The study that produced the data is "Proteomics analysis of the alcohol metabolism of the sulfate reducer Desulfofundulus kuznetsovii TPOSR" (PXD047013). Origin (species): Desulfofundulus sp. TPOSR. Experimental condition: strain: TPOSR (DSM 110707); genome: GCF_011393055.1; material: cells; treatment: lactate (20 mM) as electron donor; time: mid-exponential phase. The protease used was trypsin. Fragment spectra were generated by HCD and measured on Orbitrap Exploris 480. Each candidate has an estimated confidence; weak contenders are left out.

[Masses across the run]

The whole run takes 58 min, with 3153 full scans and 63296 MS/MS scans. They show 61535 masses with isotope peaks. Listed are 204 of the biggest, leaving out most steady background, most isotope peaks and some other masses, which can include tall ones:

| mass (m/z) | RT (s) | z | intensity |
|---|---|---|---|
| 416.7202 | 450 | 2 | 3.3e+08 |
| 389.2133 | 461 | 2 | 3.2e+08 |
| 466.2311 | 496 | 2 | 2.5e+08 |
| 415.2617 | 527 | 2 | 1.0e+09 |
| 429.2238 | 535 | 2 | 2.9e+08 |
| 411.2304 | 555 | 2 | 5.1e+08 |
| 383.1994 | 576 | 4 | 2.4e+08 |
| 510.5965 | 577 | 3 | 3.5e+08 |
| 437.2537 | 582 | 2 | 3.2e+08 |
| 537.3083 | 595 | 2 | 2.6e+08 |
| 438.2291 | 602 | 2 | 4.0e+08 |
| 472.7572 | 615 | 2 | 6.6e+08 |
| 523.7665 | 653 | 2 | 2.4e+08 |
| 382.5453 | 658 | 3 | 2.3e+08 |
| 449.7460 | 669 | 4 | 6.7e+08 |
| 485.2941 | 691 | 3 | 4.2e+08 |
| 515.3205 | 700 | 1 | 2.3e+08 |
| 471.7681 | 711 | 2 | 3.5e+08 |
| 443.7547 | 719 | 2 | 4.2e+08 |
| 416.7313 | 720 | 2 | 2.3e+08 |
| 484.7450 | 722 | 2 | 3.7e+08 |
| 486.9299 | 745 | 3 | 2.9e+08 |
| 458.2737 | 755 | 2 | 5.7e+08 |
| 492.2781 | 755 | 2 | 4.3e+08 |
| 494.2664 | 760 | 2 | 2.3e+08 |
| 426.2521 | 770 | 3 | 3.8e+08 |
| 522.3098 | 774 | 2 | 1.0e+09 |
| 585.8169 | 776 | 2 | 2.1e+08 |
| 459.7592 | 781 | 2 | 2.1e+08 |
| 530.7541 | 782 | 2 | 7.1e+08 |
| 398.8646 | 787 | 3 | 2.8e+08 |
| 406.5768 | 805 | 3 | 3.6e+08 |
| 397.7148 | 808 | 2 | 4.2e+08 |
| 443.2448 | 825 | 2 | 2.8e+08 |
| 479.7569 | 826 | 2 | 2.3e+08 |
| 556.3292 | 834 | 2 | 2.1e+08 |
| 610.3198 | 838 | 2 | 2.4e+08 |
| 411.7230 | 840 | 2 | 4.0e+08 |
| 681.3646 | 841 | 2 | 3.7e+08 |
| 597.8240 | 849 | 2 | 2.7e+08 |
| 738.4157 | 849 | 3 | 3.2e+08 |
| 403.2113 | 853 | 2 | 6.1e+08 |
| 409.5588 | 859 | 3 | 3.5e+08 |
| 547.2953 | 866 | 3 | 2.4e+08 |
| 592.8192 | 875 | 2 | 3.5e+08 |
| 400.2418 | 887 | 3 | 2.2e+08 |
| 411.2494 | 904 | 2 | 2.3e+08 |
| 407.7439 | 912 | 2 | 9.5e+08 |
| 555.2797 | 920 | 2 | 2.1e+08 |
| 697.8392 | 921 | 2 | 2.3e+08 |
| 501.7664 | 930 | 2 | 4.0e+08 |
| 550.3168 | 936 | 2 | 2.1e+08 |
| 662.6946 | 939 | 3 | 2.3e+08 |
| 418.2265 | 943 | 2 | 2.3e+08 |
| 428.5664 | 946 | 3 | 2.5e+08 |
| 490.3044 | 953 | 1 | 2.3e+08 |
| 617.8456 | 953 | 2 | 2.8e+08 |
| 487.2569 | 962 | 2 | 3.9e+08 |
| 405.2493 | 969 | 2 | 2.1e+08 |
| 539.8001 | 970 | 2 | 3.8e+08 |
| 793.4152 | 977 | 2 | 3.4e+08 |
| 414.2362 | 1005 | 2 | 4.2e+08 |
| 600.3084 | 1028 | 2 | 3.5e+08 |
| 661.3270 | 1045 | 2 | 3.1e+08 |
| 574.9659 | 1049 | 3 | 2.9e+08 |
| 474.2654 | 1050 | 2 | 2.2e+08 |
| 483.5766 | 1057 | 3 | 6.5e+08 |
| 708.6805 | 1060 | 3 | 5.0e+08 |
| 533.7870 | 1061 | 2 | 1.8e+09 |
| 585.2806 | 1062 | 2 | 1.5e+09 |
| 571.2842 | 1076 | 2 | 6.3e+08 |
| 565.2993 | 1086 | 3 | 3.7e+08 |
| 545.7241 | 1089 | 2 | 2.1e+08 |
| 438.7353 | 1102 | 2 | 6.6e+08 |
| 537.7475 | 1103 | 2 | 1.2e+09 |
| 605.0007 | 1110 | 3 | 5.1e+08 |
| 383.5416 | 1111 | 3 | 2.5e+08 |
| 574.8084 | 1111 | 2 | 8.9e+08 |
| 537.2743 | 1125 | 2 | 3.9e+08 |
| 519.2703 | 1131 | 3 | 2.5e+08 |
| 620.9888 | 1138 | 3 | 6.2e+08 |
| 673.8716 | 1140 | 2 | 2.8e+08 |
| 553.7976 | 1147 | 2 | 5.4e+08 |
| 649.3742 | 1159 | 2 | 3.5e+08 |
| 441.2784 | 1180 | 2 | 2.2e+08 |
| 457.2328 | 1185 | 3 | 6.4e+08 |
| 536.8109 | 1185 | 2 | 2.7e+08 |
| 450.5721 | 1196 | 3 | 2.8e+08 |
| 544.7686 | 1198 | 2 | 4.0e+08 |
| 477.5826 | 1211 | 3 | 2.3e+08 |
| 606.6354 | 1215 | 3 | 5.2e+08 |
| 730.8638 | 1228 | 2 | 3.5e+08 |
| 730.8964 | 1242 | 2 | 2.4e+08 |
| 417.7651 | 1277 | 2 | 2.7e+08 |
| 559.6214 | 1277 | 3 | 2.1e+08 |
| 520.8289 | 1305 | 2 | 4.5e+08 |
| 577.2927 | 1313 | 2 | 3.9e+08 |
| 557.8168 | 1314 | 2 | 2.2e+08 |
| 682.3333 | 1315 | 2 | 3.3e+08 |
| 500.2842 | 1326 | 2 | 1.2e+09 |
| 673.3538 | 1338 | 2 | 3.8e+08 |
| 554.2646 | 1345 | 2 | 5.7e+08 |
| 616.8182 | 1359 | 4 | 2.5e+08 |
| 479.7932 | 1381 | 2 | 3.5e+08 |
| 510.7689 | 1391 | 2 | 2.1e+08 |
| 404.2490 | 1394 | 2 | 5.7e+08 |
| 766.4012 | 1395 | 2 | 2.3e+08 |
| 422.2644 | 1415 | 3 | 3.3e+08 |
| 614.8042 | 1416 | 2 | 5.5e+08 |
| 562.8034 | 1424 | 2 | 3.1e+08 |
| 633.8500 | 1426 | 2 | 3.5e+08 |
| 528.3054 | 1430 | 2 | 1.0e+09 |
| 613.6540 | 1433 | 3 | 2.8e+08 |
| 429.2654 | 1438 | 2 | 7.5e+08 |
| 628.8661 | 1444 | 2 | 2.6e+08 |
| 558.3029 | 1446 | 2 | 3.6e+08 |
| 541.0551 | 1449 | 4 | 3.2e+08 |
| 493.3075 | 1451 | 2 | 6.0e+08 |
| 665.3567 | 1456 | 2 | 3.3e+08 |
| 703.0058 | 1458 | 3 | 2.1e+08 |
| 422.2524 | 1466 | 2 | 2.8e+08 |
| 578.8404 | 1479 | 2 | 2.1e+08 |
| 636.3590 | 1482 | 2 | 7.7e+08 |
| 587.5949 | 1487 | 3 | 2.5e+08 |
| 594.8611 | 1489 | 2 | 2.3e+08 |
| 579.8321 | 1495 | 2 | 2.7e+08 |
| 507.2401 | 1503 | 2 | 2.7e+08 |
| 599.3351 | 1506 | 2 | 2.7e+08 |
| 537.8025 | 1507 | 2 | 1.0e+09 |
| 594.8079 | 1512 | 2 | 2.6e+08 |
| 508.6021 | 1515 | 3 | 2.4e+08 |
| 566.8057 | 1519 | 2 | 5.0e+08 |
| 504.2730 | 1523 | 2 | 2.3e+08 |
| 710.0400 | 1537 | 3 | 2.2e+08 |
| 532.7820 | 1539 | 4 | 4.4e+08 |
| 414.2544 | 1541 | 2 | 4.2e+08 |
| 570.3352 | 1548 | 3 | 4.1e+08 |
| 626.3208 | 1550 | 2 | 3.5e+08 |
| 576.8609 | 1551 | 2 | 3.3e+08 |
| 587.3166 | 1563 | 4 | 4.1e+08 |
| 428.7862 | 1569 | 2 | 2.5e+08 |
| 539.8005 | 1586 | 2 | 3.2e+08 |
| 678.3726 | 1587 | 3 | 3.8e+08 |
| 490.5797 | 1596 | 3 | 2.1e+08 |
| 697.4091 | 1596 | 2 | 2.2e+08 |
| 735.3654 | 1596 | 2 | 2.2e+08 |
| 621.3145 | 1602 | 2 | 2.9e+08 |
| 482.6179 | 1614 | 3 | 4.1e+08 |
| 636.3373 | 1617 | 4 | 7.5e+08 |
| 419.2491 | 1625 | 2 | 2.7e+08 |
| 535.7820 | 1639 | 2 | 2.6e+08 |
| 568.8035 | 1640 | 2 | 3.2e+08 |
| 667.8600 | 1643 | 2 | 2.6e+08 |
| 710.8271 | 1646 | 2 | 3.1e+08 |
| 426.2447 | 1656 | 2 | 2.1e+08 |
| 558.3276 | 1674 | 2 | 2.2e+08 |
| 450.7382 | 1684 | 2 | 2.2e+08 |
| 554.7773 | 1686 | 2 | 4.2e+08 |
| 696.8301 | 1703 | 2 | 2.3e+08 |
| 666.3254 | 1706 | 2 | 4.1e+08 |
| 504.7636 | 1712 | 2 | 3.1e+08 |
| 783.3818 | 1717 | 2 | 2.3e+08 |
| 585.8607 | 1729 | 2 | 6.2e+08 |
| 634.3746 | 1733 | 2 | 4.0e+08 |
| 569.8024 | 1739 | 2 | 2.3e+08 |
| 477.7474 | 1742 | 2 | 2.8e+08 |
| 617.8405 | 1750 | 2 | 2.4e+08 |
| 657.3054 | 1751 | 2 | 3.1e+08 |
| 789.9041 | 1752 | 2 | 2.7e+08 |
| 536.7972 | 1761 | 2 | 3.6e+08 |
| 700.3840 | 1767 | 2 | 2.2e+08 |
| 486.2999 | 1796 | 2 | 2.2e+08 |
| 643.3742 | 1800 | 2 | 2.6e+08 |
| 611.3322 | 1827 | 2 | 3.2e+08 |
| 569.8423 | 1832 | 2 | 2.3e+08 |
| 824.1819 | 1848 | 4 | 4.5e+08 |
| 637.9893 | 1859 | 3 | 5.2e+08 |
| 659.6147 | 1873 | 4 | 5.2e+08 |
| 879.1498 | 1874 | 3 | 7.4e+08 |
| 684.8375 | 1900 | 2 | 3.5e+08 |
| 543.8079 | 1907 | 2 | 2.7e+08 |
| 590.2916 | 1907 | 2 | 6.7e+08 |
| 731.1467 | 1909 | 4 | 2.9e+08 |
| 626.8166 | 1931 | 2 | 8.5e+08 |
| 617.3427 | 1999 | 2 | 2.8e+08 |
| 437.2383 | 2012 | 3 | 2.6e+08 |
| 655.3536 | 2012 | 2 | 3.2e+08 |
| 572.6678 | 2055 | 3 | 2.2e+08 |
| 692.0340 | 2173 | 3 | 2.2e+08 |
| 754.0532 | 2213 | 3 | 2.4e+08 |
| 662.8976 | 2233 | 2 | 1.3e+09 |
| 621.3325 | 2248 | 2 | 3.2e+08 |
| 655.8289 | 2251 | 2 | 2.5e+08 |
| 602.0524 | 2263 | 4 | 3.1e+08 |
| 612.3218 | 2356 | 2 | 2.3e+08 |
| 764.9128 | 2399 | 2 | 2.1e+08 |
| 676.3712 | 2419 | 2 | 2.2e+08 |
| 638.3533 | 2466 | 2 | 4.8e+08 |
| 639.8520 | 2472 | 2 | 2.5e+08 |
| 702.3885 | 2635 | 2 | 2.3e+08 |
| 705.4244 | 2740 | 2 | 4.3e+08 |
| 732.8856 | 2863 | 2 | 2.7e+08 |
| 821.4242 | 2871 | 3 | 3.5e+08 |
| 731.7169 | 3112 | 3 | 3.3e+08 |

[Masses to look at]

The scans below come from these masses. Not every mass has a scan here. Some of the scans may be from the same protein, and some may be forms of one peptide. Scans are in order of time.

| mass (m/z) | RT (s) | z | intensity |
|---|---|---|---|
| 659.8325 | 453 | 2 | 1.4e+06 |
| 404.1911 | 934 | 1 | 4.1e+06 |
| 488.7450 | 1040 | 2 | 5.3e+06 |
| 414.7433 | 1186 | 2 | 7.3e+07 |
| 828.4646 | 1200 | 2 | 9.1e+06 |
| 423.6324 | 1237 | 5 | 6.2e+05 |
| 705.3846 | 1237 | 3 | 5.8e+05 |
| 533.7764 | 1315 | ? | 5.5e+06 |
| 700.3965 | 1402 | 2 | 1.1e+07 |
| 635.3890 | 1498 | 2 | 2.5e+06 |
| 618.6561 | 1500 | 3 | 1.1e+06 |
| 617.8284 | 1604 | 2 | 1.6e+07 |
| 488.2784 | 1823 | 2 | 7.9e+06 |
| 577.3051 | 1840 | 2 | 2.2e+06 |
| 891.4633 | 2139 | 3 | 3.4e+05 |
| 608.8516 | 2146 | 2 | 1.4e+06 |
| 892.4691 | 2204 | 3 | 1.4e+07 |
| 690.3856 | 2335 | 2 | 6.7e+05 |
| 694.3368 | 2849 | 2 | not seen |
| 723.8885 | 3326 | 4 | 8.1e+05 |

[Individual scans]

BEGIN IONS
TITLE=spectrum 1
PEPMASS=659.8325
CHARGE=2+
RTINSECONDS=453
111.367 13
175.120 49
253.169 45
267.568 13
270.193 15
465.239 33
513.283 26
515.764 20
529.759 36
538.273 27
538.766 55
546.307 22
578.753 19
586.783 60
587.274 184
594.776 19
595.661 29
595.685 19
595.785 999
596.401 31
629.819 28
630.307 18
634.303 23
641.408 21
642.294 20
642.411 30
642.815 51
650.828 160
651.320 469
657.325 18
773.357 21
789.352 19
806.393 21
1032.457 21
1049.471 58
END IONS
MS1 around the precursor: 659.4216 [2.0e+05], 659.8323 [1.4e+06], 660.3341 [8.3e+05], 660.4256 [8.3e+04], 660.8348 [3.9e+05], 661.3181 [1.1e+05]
Peptide: LRNEMERENK [90%]
From: Ribonuclease Y (rny, A0A1M6B8V6, Desulfofundulus thermosubterraneus)
Assigned peaks:
y(4): 546.307
y(6): 806.393
y(8): 1049.471
b(2): 270.193
b(4): 513.283
b(6): 773.357
b(7)^2: 465.239
b(8)^2: 529.759
b(9)^2: 586.783
y(5)-H2O: 657.325
y(6)-NH3: 789.352
y(8)-NH3: 1032.457
y(9)-NH3^2: 594.776
b(2)-NH3: 253.169
p-H2O^2: 650.828
p-NH3^2: 651.320

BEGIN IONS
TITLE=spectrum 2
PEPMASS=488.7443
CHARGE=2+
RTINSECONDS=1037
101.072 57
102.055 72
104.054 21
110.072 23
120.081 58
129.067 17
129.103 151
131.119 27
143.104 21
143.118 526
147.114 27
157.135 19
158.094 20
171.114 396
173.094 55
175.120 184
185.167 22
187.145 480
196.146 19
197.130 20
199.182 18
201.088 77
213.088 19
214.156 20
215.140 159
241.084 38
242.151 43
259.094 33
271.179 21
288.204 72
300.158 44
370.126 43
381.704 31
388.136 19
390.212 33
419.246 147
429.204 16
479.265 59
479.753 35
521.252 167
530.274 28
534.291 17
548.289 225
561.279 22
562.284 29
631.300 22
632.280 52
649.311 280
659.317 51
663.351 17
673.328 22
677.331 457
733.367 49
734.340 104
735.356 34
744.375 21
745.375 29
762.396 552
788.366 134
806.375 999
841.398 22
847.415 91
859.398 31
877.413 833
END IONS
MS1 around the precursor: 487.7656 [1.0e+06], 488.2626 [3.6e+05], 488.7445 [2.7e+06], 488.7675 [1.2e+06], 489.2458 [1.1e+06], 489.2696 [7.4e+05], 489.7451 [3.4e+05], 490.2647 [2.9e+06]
Peptide: VAEEEMLR [99%]
From: Phosphoribosylformylglycinamidine cyclo-ligase (purM, A0A1M6IVA6, Desulfofundulus thermosubterraneus)
Assigned peaks:
y(1): 175.120
y(2): 288.204
y(3): 419.246
y(4): 548.289
y(5): 677.331
y(6): 806.375
y(7): 877.413
b(2): 171.114
b(3): 300.158
b(4): 429.204
y(1)-NH3: 158.094
y(2)-NH3: 271.179
y(4)-H2O: 530.274
y(5)-H2O: 659.317
y(6)-H2O: 788.366
y(7)-H2O: 859.398
a(2): 143.118
internal AE-CO: 173.094
internal AE: 201.088
internal EE-H2O: 241.084
internal EE: 259.094
internal EEE-H2O: 370.126
internal EEE: 388.136
imm(E): 102.055
imm(M): 104.054

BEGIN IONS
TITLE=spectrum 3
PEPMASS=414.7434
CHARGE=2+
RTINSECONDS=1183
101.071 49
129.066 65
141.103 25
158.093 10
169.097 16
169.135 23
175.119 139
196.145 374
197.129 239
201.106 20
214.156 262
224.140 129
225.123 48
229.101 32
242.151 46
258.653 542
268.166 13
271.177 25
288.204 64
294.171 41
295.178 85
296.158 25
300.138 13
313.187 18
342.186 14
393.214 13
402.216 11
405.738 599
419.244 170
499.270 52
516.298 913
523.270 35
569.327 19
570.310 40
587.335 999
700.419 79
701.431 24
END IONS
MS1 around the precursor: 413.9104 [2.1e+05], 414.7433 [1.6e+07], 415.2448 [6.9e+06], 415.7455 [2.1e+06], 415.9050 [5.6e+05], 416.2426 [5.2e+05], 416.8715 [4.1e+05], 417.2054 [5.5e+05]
Peptide: QIAPMIR [99%]
From: tRNA 2-thiouridine synthesizing protein E (SAMN02745219_00880, A0A1M6DA88, Desulfofundulus thermosubterraneus)
Assigned peaks:
y(1): 175.119
y(2): 288.204
y(3): 419.244
y(4): 516.298
y(4)^2: 258.653
y(5): 587.335
y(5)^2: 294.171
y(6): 700.419
b(2): 242.151
b(3): 313.187
y(1)-NH3: 158.093
y(2)-NH3: 271.177
y(3)-NH3: 402.216
y(4)-NH3: 499.270
y(5)-NH3: 570.310
b(2)-H2O: 224.140
b(2)-NH3: 225.123
b(3)-H2O: 295.178
b(3)-NH3: 296.158
b(4)-NH3: 393.214
b(5)-H2O: 523.270
a(1): 101.071
a(2): 214.156
p-H2O^2: 405.738
internal AP-CO: 141.103
internal AP: 169.097
internal PM-CO: 201.106
internal PM: 229.101
internal APM: 300.138
internal PMI: 342.186

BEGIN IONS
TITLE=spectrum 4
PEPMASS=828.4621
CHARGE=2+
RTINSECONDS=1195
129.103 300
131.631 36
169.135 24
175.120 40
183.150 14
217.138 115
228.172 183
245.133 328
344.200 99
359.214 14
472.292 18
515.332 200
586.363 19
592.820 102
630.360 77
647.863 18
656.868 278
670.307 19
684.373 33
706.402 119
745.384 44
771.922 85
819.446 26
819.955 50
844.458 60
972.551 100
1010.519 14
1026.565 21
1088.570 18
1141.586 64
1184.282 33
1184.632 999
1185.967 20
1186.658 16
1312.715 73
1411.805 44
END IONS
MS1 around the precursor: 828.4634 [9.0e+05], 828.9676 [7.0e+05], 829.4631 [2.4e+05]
Peptide: IMVKPDKVDDLGAVR [99%]
From: Ribonuclease Y (rny, A0A1M6B8V6, Desulfofundulus thermosubterraneus)
Assigned peaks:
y(1): 175.120
y(5): 515.332
y(6): 630.360
y(7): 745.384
y(8): 844.458
y(9): 972.551
y(11): 1184.632
y(11)^2: 592.820
y(12): 1312.715
y(12)^2: 656.868
y(13): 1411.805
y(13)^2: 706.402
y(14)^2: 771.922
b(2): 245.133
b(3): 344.200
b(4): 472.292
b(6): 684.373
b(9): 1026.565
b(10): 1141.586
y(12)-H2O^2: 647.863
a(2): 217.138
p-NH3^2: 819.955
internal VK: 228.172
internal MVK: 359.214
internal PDKVDD: 670.307

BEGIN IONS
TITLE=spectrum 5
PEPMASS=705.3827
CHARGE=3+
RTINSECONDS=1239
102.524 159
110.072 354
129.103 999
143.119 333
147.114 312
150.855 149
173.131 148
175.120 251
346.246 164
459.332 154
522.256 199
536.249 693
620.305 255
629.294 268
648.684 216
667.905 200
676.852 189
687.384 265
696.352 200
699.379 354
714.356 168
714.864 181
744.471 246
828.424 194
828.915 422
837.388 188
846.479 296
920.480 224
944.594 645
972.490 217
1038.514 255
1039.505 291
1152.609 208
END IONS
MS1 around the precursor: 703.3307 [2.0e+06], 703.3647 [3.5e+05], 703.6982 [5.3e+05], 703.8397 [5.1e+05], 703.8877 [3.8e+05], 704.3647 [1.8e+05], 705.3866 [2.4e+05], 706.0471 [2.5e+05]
Peptide: AVDHEVEGPHVSIGVELAKK [99%]
From: Ribonuclease Y (rny, A0A1M6B8V6, Desulfofundulus thermosubterraneus)
Assigned peaks:
y(1): 147.114
y(3): 346.246
y(4): 459.332
y(7): 744.471
y(9): 944.594
y(13)^2: 667.905
y(16)^2: 846.479
y(18)^3: 648.684
b(8): 837.388
b(10)^2: 536.249
b(12)^2: 629.294
b(14)^2: 714.356
b(16)^2: 828.424
b(18)^2: 920.480
y(1)-H2O: 129.103
b(12)-H2O^2: 620.305
b(13)-H2O^2: 676.852
a(2): 143.119
p-H2O^3: 699.379
imm(H): 110.072
b(14)^2 13C: 714.864

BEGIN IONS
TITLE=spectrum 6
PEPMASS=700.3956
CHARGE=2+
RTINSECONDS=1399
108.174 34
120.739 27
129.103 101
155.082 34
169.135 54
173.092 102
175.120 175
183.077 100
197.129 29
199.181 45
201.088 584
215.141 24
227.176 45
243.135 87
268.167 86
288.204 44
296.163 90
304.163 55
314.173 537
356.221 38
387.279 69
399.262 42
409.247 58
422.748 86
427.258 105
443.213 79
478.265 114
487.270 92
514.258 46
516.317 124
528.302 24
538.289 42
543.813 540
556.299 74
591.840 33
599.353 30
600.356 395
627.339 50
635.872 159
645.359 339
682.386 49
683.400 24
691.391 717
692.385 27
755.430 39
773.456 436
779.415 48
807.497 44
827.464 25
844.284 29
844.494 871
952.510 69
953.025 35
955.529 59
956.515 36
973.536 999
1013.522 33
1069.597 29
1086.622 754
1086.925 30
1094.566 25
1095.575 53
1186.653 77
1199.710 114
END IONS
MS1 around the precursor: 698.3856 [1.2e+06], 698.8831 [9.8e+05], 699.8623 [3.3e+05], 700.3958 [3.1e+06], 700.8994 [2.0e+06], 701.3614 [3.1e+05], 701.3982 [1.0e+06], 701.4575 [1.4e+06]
Peptide: EAILEAKEEVLR [99%]
From: Ribonuclease Y (rny, A0A1M6B8V6, Desulfofundulus thermosubterraneus)
Assigned peaks:
y(1): 175.120
y(2): 288.204
y(4): 516.317
y(5): 645.359
y(6): 773.456
y(7): 844.494
y(7)^2: 422.748
y(8): 973.536
y(8)^2: 487.270
y(9): 1086.622
y(9)^2: 543.813
y(10): 1199.710
y(10)^2: 600.356
y(11)^2: 635.872
b(2): 201.088
b(3): 314.173
b(4): 427.258
b(5): 556.299
b(6): 627.339
b(7): 755.430
b(9): 1013.522
y(7)-NH3: 827.464
y(8)-H2O: 955.529
y(8)-NH3: 956.515
y(8)-H2O^2: 478.265
y(9)-NH3: 1069.597
y(10)-NH3^2: 591.840
b(2)-H2O: 183.077
b(3)-H2O: 296.163
b(4)-H2O: 409.247
b(5)-H2O: 538.289
a(2): 173.092
a(4): 399.262
a(5): 528.302
p-H2O^2: 691.391
internal IL-CO: 199.181
internal LE-CO: 215.141
internal IL: 227.176
internal LE: 243.135
internal ILE: 356.221

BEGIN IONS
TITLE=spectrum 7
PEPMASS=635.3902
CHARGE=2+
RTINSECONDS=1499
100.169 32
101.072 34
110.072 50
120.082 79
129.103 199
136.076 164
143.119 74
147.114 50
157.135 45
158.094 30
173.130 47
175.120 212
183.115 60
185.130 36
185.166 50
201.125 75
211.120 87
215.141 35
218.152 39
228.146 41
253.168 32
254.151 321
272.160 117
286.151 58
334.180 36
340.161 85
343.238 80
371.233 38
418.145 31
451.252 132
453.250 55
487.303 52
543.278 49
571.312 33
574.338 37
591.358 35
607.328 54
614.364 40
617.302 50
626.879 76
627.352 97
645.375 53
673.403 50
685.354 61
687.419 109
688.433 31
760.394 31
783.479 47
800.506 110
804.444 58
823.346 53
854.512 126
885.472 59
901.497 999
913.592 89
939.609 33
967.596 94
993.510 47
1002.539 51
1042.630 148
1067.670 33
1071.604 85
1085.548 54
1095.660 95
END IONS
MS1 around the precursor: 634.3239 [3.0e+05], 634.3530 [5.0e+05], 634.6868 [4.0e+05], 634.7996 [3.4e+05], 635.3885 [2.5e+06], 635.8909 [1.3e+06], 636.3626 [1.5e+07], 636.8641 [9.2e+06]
Peptide: AREIISLAIQR [99%]
From: Ribonuclease Y (rny, A0A1M6B8V6, Desulfofundulus thermosubterraneus)
Assigned peaks:
y(1): 175.120
y(4): 487.303
y(6): 687.419
y(7): 800.506
y(8): 913.592
y(9): 1042.630
b(2): 228.146
b(7): 783.479
b(8): 854.512
b(9): 967.596
b(10): 1095.660
y(1)-NH3: 158.094
y(2)-NH3: 286.151
y(10)-NH3^2: 591.358
b(2)-NH3: 211.120
b(3)-NH3: 340.161
b(4)-NH3: 453.250
a(9): 939.609
a(10): 1067.670
p-NH3^2: 626.879
internal SLA-H2O: 254.151
internal SLA: 272.160
imm(Q): 101.072
Probably mixed in: LRIEDALNATR/2 at m/z 636.36, with y(5) 574.338, b(5) 627.352, y(6) 645.375, y(7) 760.394

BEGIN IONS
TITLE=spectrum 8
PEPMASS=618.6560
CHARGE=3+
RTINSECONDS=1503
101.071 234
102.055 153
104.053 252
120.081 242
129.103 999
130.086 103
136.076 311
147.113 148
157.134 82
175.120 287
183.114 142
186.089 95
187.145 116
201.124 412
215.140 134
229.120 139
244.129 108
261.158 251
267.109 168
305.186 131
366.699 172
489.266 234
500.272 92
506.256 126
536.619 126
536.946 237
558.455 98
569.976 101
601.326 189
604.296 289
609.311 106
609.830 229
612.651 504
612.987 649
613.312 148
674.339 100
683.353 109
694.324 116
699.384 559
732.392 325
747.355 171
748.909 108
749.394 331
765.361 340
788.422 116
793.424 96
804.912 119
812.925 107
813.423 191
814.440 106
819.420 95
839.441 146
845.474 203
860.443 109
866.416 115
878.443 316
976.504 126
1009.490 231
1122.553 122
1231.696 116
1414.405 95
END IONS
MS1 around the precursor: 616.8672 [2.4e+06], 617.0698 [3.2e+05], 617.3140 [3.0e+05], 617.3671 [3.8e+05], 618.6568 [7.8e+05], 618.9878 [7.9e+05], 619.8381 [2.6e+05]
Peptide: EVQHEAALMIKDVENK [99%]
From: Ribonuclease Y (rny, A0A1M6B8V6, Desulfofundulus thermosubterraneus)
Assigned peaks:
y(1): 147.113
y(2): 261.158
y(4): 489.266
y(5): 604.296
y(6): 732.392
y(6)^2: 366.699
y(7): 845.474
y(8): 976.504
y(13)^2: 749.394
y(14)^2: 813.423
b(2): 229.120
b(6): 694.324
b(7): 765.361
b(8): 878.443
b(9): 1009.490
b(10): 1122.553
b(12)^2: 683.353
y(1)-H2O: 129.103
y(1)-NH3: 130.086
y(2)-NH3: 244.129
y(14)-NH3^2: 804.912
b(7)-H2O: 747.355
b(8)-H2O: 860.443
b(12)-H2O^2: 674.339
a(1): 102.055
a(2): 201.124
p-H2O^3: 612.651
p-NH3^3: 612.987
internal HE: 267.109
imm(Q): 101.071
imm(M): 104.053

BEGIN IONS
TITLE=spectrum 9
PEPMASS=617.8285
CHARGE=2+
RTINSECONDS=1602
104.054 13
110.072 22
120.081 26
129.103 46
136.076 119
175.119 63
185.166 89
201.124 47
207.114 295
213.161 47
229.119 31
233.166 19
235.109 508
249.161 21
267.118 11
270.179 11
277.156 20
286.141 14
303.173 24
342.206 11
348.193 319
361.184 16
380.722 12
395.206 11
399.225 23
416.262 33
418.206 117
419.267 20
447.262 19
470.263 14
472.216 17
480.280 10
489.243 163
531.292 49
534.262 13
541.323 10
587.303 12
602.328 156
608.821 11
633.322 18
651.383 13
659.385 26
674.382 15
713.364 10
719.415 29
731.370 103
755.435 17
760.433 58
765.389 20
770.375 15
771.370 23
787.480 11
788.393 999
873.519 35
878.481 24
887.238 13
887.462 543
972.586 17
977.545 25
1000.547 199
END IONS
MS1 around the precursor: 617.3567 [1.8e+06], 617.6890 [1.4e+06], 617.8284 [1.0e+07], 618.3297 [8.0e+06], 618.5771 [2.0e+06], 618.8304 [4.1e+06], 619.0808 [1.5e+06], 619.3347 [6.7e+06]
Peptide: AYLVGEIAGGER [99%]
From: Phosphoribosylformylglycinamidine cyclo-ligase (purM, A0A1M6IVA6, Desulfofundulus thermosubterraneus)
Assigned peaks:
y(1): 175.119
y(3): 361.184
y(4): 418.206
y(5): 489.243
y(6): 602.328
y(7): 731.370
y(8): 788.393
y(9): 887.462
y(10): 1000.547
b(2): 235.109
b(3): 348.193
b(4): 447.262
b(6): 633.322
y(5)-NH3: 472.216
y(7)-H2O: 713.364
y(8)-H2O: 770.375
y(8)-NH3: 771.370
a(2): 207.114
a(4): 419.267
p-H2O^2: 608.821
internal LV-CO: 185.166
internal LV: 213.161
internal YL-CO: 249.161
internal YL: 277.156
internal VGE: 286.141
internal LVGE: 399.225
imm(Y): 136.076

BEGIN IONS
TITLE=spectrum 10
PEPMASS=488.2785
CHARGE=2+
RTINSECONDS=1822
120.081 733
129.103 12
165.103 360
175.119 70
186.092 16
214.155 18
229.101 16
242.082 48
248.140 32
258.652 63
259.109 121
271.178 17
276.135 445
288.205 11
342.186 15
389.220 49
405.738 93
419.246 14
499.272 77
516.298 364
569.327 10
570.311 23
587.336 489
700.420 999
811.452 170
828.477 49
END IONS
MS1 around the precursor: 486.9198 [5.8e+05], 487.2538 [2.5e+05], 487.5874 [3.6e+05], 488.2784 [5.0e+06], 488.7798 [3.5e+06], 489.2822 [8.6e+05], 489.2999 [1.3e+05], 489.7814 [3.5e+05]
Relative to scan 3, this peptide measures about 147.07 Da heavier. The peaks in common include that scan's y(1), y(2), y(3), y(4), y(4)^2, y(5) and y(6). Shifted by that mass: that scan's b(2) to 389.220 (b(3) here).
Peptide: FQIAPMIR [99%]
From: tRNA 2-thiouridine synthesizing protein E (SAMN02745219_00880, A0A1M6DA88, Desulfofundulus thermosubterraneus)
Assigned peaks:
y(1): 175.119
y(2): 288.205
y(3): 419.246
y(4): 516.298
y(4)^2: 258.652
y(5): 587.336
y(6): 700.420
y(7): 828.477
b(2): 276.135
b(3): 389.220
y(2)-NH3: 271.178
y(4)-NH3: 499.272
y(5)-NH3: 570.311
y(7)-NH3: 811.452
b(2)-NH3: 259.109
a(2): 248.140
internal PM: 229.101
internal PMI: 342.186
imm(F): 120.081

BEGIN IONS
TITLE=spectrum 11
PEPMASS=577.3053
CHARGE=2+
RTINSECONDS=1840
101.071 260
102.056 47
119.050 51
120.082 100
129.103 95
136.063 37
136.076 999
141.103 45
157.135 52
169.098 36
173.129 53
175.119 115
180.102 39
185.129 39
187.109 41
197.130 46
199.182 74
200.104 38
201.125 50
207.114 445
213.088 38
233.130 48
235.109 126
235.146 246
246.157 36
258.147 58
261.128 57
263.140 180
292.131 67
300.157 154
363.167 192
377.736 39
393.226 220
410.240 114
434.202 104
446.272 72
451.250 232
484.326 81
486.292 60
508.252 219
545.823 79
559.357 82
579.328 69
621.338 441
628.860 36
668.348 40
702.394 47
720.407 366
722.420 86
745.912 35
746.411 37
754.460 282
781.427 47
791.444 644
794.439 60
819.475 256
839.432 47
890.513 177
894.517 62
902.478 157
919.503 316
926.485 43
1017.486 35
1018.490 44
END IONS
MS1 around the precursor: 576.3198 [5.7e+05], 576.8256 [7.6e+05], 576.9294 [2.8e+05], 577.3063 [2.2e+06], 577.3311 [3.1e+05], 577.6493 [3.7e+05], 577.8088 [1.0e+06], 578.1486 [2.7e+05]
Peptide: AYQAVLDFAR [99%]
From: Radical SAM protein, TatD family-associated (SAMN02745219_00913, A0A1M6DH59, Desulfofundulus thermosubterraneus)
Assigned peaks:
y(1): 175.119
y(2): 246.157
y(3): 393.226
y(4): 508.252
y(5): 621.338
y(6): 720.407
y(7): 791.444
y(8): 919.503
b(2): 235.109
b(3): 363.167
b(4): 434.202
y(6)-H2O: 702.394
y(8)-NH3: 902.478
y(8)-H2O^2: 451.250
a(2): 207.114
internal QA: 200.104
internal YQ: 292.131
imm(Q): 101.071
imm(F): 120.082
imm(Y): 136.076

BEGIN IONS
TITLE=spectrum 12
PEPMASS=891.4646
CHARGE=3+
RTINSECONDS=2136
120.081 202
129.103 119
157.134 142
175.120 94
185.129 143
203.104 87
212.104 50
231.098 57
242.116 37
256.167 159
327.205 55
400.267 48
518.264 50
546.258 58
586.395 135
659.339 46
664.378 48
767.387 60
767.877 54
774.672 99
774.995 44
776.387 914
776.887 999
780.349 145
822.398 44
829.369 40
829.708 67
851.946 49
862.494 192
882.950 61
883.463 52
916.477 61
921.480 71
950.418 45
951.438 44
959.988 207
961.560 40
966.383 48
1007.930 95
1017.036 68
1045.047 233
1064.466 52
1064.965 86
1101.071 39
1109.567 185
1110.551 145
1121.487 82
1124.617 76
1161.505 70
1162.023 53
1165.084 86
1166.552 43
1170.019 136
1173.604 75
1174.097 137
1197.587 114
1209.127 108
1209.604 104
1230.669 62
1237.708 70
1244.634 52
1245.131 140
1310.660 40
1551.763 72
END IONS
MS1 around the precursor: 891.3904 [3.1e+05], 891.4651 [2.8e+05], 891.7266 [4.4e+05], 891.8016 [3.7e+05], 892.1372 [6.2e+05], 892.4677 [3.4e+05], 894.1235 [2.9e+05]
Peptide: ALAAQEGISELTEEHW(ox)KVVNYLR [55%]; alternatively ALAAQEGISELTEEH(ox)WKVVNYLR [20%]; alternatively something else [25%]
The doubt is over which residue is modified.
From: tRNA 2-thiouridine synthesizing protein E (SAMN02745219_00880, A0A1M6DA88, Desulfofundulus thermosubterraneus), if the peptide is right
Assigned peaks, assuming the first:
y(1): 175.120
y(5): 664.378
y(9): 1230.669
y(13)^2: 851.946
y(14)^2: 916.477
y(15)^2: 959.988
y(17)^2: 1045.047
y(18)^2: 1109.567
y(19)^2: 1173.604
y(20)^2: 1209.127
y(21)^2: 1244.634
b(2): 185.129
b(3): 256.167
b(4): 327.205
y(18)-NH3^2: 1101.071
y(19)-NH3^2: 1165.084
a(2): 157.134
y(19)^2 13C: 1174.097
y(21)^2 13C: 1245.131

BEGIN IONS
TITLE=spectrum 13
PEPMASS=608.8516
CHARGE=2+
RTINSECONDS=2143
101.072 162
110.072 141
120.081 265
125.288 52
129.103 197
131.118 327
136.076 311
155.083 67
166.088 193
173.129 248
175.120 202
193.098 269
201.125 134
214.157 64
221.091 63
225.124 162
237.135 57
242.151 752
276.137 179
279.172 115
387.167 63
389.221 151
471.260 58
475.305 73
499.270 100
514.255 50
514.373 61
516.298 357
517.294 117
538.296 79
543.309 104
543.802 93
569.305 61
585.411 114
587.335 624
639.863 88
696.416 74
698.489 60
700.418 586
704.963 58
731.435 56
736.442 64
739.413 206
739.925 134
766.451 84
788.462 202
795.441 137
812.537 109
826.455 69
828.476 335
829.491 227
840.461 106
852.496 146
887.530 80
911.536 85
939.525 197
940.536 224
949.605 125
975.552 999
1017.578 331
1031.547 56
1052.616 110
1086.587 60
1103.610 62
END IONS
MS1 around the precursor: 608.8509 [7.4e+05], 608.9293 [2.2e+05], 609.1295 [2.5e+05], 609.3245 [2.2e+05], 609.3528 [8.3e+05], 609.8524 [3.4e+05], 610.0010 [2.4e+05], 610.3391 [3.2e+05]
Against scan 10, the neutral mass is about 241.15 Da heavier. Recurring here: that scan's y(1), y(4), y(5), y(6) and y(7).
Peptide: LQFQIAPMIR [99%]
From: tRNA 2-thiouridine synthesizing protein E (SAMN02745219_00880, A0A1M6DA88, Desulfofundulus thermosubterraneus)
Assigned peaks:
y(1): 175.120
y(4): 516.298
y(5): 587.335
y(6): 700.418
y(7): 828.476
y(8): 975.552
y(9): 1103.610
b(2): 242.151
b(3): 389.221
y(9)-NH3: 1086.587
y(9)-NH3^2: 543.802
b(2)-NH3: 225.124
b(4)-H2O: 499.270
a(2): 214.157
internal QF: 276.137
imm(Q): 101.072
imm(F): 120.081

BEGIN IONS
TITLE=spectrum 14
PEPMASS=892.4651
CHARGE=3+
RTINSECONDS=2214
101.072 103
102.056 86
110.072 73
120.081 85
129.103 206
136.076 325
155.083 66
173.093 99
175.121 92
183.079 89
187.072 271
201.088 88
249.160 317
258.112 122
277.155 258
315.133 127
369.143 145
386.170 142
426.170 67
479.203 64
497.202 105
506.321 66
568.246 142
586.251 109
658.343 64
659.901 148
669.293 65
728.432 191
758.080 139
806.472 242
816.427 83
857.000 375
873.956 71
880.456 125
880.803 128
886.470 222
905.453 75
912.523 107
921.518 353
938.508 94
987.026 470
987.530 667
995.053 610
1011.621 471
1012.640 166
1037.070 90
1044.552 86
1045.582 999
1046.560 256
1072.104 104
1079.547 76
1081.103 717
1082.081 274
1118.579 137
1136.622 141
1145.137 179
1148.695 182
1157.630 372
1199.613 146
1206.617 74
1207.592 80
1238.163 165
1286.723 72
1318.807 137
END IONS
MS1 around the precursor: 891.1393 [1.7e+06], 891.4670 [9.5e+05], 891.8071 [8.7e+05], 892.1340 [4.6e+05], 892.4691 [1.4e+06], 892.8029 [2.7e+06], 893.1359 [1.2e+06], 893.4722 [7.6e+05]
Peptide: EAGEQATFETGVHGLHPELITLLGR [99%]
From: Ribonuclease Y (rny, A0A1M6B8V6, Desulfofundulus thermosubterraneus)
Assigned peaks:
y(1): 175.121
y(9): 1011.621
y(9)^2: 506.321
y(10): 1148.695
y(12): 1318.807
y(12)^2: 659.901
y(13)^2: 728.432
y(15)^2: 806.472
y(16)^2: 857.000
y(17)^2: 921.518
y(18)^2: 995.053
y(19)^2: 1045.582
y(20)^2: 1081.103
y(21)^2: 1145.137
y(23)^2: 1238.163
b(2): 201.088
b(3): 258.112
b(6): 586.251
y(17)-H2O^2: 912.523
y(19)-NH3^2: 1037.070
y(20)-H2O^2: 1072.104
y(21)-NH3^2: 1136.622
b(2)-H2O: 183.079
b(4)-H2O: 369.143
b(5)-H2O: 497.202
b(6)-H2O: 568.246
b(7)-H2O: 669.293
a(1): 102.056
a(2): 173.093
p-H2O^3: 886.470
internal GE: 187.072
internal GEQ: 315.133
internal AGEQ: 386.170
imm(Q): 101.072
imm(H): 110.072
imm(F): 120.081

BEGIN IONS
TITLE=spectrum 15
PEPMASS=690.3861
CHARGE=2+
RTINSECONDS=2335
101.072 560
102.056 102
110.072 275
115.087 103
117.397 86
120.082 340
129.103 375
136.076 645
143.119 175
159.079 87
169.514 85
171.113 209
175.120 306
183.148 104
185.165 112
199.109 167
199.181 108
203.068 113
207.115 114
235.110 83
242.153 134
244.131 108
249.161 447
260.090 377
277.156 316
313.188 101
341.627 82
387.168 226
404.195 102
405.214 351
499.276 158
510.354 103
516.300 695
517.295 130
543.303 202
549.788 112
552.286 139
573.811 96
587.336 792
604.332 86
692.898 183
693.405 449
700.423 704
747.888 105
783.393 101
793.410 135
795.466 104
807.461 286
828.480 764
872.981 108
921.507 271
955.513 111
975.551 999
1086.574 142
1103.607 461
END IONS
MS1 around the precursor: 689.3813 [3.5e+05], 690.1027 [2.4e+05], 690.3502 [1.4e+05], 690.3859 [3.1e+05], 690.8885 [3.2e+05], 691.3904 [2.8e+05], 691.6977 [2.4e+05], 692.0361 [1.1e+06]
Against scan 13, the neutral mass is about 163.07 Da heavier. Recurring here: scan 13's y(1), y(4), y(5), y(6), y(7), y(8) and y(9). Shifted by that mass: scan 13's b(2) to 405.214 (b(3) here), b(3) to 552.286 (b(4) here).
Peptide: YLQFQIAPMIR [90%]
From: tRNA 2-thiouridine synthesizing protein E (SAMN02745219_00880, A0A1M6DA88, Desulfofundulus thermosubterraneus)
Assigned peaks:
y(1): 175.120
y(4): 516.300
y(5): 587.336
y(6): 700.423
y(7): 828.480
y(8): 975.551
y(9): 1103.607
b(2): 277.156
b(3): 405.214
b(4): 552.286
y(4)-NH3: 499.276
y(9)-NH3: 1086.574
a(2): 249.161
internal LQ: 242.153
internal QIA: 313.188
internal QFQ: 404.195
imm(Q): 101.072
imm(F): 120.082
imm(Y): 136.076

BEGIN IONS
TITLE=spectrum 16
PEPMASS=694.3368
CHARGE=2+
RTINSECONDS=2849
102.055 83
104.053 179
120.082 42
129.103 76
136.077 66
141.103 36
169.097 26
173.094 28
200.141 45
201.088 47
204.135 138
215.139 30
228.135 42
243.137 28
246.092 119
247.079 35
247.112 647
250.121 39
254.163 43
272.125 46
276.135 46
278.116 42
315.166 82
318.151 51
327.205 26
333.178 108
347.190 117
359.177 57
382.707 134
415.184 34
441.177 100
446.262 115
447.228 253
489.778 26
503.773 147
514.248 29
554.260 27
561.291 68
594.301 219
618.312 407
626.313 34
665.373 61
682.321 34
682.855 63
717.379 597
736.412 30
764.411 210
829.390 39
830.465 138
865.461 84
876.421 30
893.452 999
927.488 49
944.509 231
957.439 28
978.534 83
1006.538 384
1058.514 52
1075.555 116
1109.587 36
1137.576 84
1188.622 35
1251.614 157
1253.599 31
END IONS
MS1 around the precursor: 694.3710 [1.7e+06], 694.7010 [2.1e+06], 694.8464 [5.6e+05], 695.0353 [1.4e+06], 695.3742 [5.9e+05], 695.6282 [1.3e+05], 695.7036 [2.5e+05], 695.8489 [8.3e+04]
Peptide: NYYLQFQIAPM [90%]
From: tRNA 2-thiouridine synthesizing protein E (SAMN02745219_00880, A0A1M6DA88, Desulfofundulus thermosubterraneus)
Assigned peaks:
y(2): 247.112
y(3): 318.151
b(2): 278.116
b(3): 441.177
b(4): 554.260
b(5): 682.321
b(6): 829.390
b(7): 957.439
a(2): 250.121
imm(M): 104.053
imm(F): 120.082
imm(Y): 136.077

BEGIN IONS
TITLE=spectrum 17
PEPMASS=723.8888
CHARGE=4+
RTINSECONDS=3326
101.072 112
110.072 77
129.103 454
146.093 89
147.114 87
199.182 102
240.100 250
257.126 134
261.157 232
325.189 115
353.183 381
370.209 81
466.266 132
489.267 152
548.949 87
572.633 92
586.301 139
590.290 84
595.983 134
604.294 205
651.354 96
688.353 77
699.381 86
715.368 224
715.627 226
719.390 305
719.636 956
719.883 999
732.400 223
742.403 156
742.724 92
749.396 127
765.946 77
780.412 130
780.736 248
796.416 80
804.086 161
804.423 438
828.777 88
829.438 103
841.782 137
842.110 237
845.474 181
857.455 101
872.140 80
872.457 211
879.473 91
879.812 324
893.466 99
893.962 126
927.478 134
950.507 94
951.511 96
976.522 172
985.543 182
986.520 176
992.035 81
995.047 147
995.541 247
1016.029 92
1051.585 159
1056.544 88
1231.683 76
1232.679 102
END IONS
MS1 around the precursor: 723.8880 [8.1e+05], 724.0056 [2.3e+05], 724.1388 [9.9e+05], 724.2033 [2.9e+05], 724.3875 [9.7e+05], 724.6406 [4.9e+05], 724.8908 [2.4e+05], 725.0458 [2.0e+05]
Relative to scan 8, the neutral mass is about 1038.58 Da heavier. Recurring here: that scan's y(1), y(2), y(4), y(5), y(6) and y(7).
Peptide: QQLLAGIEK(ac)EVQHEAALM(ox)IKDVENK [80%]; alternatively QQLLAGIEK(ac)EVQH(ox)EAALMIKDVENK [10%]
The doubt is over which residue is modified.
From: Ribonuclease Y (rny, A0A1M6B8V6, Desulfofundulus thermosubterraneus)
Assigned peaks, assuming the first:
y(1): 147.114
y(2): 261.157
y(4): 489.267
y(5): 604.294
y(6): 732.400
y(7): 845.474
y(20)^3: 780.412
y(21)^3: 804.086
y(22)^3: 841.782
y(23)^3: 879.473
b(2): 257.126
b(3): 370.209
y(1)-H2O: 129.103
y(6)-NH3: 715.368
b(2)-NH3: 240.100
b(3)-NH3: 353.183
b(4)-NH3: 466.266
b(18)-NH3^2: 1016.029
a(1): 101.072
p-H2O^4: 719.390
p-NH3^4: 719.636
imm(H): 110.072
p-NH3^4 13C: 719.883
y(21)^3 13C: 804.423
y(22)^3 13C: 842.110

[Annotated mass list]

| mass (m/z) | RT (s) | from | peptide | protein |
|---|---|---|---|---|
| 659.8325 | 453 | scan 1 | LRNEMERENK | rny |
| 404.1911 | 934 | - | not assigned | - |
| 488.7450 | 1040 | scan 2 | VAEEEMLR | purM |
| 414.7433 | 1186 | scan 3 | QIAPMIR | tRNA 2-thiouridine synthesizing protein E (A0A1M6DA88) |
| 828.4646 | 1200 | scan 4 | IMVKPDKVDDLGAVR | rny |
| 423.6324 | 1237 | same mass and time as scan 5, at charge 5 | AVDHEVEGPHVSIGVELAKK | rny |
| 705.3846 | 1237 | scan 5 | AVDHEVEGPHVSIGVELAKK | rny |
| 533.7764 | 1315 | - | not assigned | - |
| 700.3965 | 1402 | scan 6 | EAILEAKEEVLR | rny |
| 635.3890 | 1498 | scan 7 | AREIISLAIQR | rny |
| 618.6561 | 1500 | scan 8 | EVQHEAALMIKDVENK | rny |
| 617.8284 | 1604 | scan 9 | AYLVGEIAGGER | purM |
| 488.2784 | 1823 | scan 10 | FQIAPMIR | tRNA 2-thiouridine synthesizing protein E (A0A1M6DA88) |
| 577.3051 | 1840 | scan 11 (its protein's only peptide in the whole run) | AYQAVLDFAR | Radical SAM protein, TatD family-associated (A0A1M6DH59) (rests on one peptide) |
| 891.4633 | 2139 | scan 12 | ALAAQEGISELTEEHW(ox)KVVNYLR (uncertain) | tRNA 2-thiouridine synthesizing protein E (A0A1M6DA88), if the peptide is right |
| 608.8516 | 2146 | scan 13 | LQFQIAPMIR | tRNA 2-thiouridine synthesizing protein E (A0A1M6DA88) |
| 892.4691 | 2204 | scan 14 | EAGEQATFETGVHGLHPELITLLGR | rny |
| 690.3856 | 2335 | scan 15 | YLQFQIAPMIR | tRNA 2-thiouridine synthesizing protein E (A0A1M6DA88) |
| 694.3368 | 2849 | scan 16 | NYYLQFQIAPM | tRNA 2-thiouridine synthesizing protein E (A0A1M6DA88) |
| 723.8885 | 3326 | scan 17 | QQLLAGIEK(ac)EVQHEAALM(ox)IKDVENK (site uncertain) | rny |

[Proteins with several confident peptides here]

- Scans 1, 4, 5, 6, 7, 8, 14 and 17: 8 peptides of Ribonuclease Y (rny, A0A1M6B8V6, Desulfofundulus thermosubterraneus). These scans cover residues 56-77, 149-173, 182-192, 293-317, 365-384 and 464-478 of its 512 residues.
- Scans 2 and 9: 2 peptides of Phosphoribosylformylglycinamidine cyclo-ligase (purM, A0A1M6IVA6, Desulfofundulus thermosubterraneus). These scans cover residues 294-301 and 332-343 of its 348 residues.
- Scans 3, 10, 13, 15 and 16: 5 peptides of tRNA 2-thiouridine synthesizing protein E (SAMN02745219_00880, A0A1M6DA88, Desulfofundulus thermosubterraneus). These scans cover residues 55-67 of its 105 residues. Scan 12 may belong here too.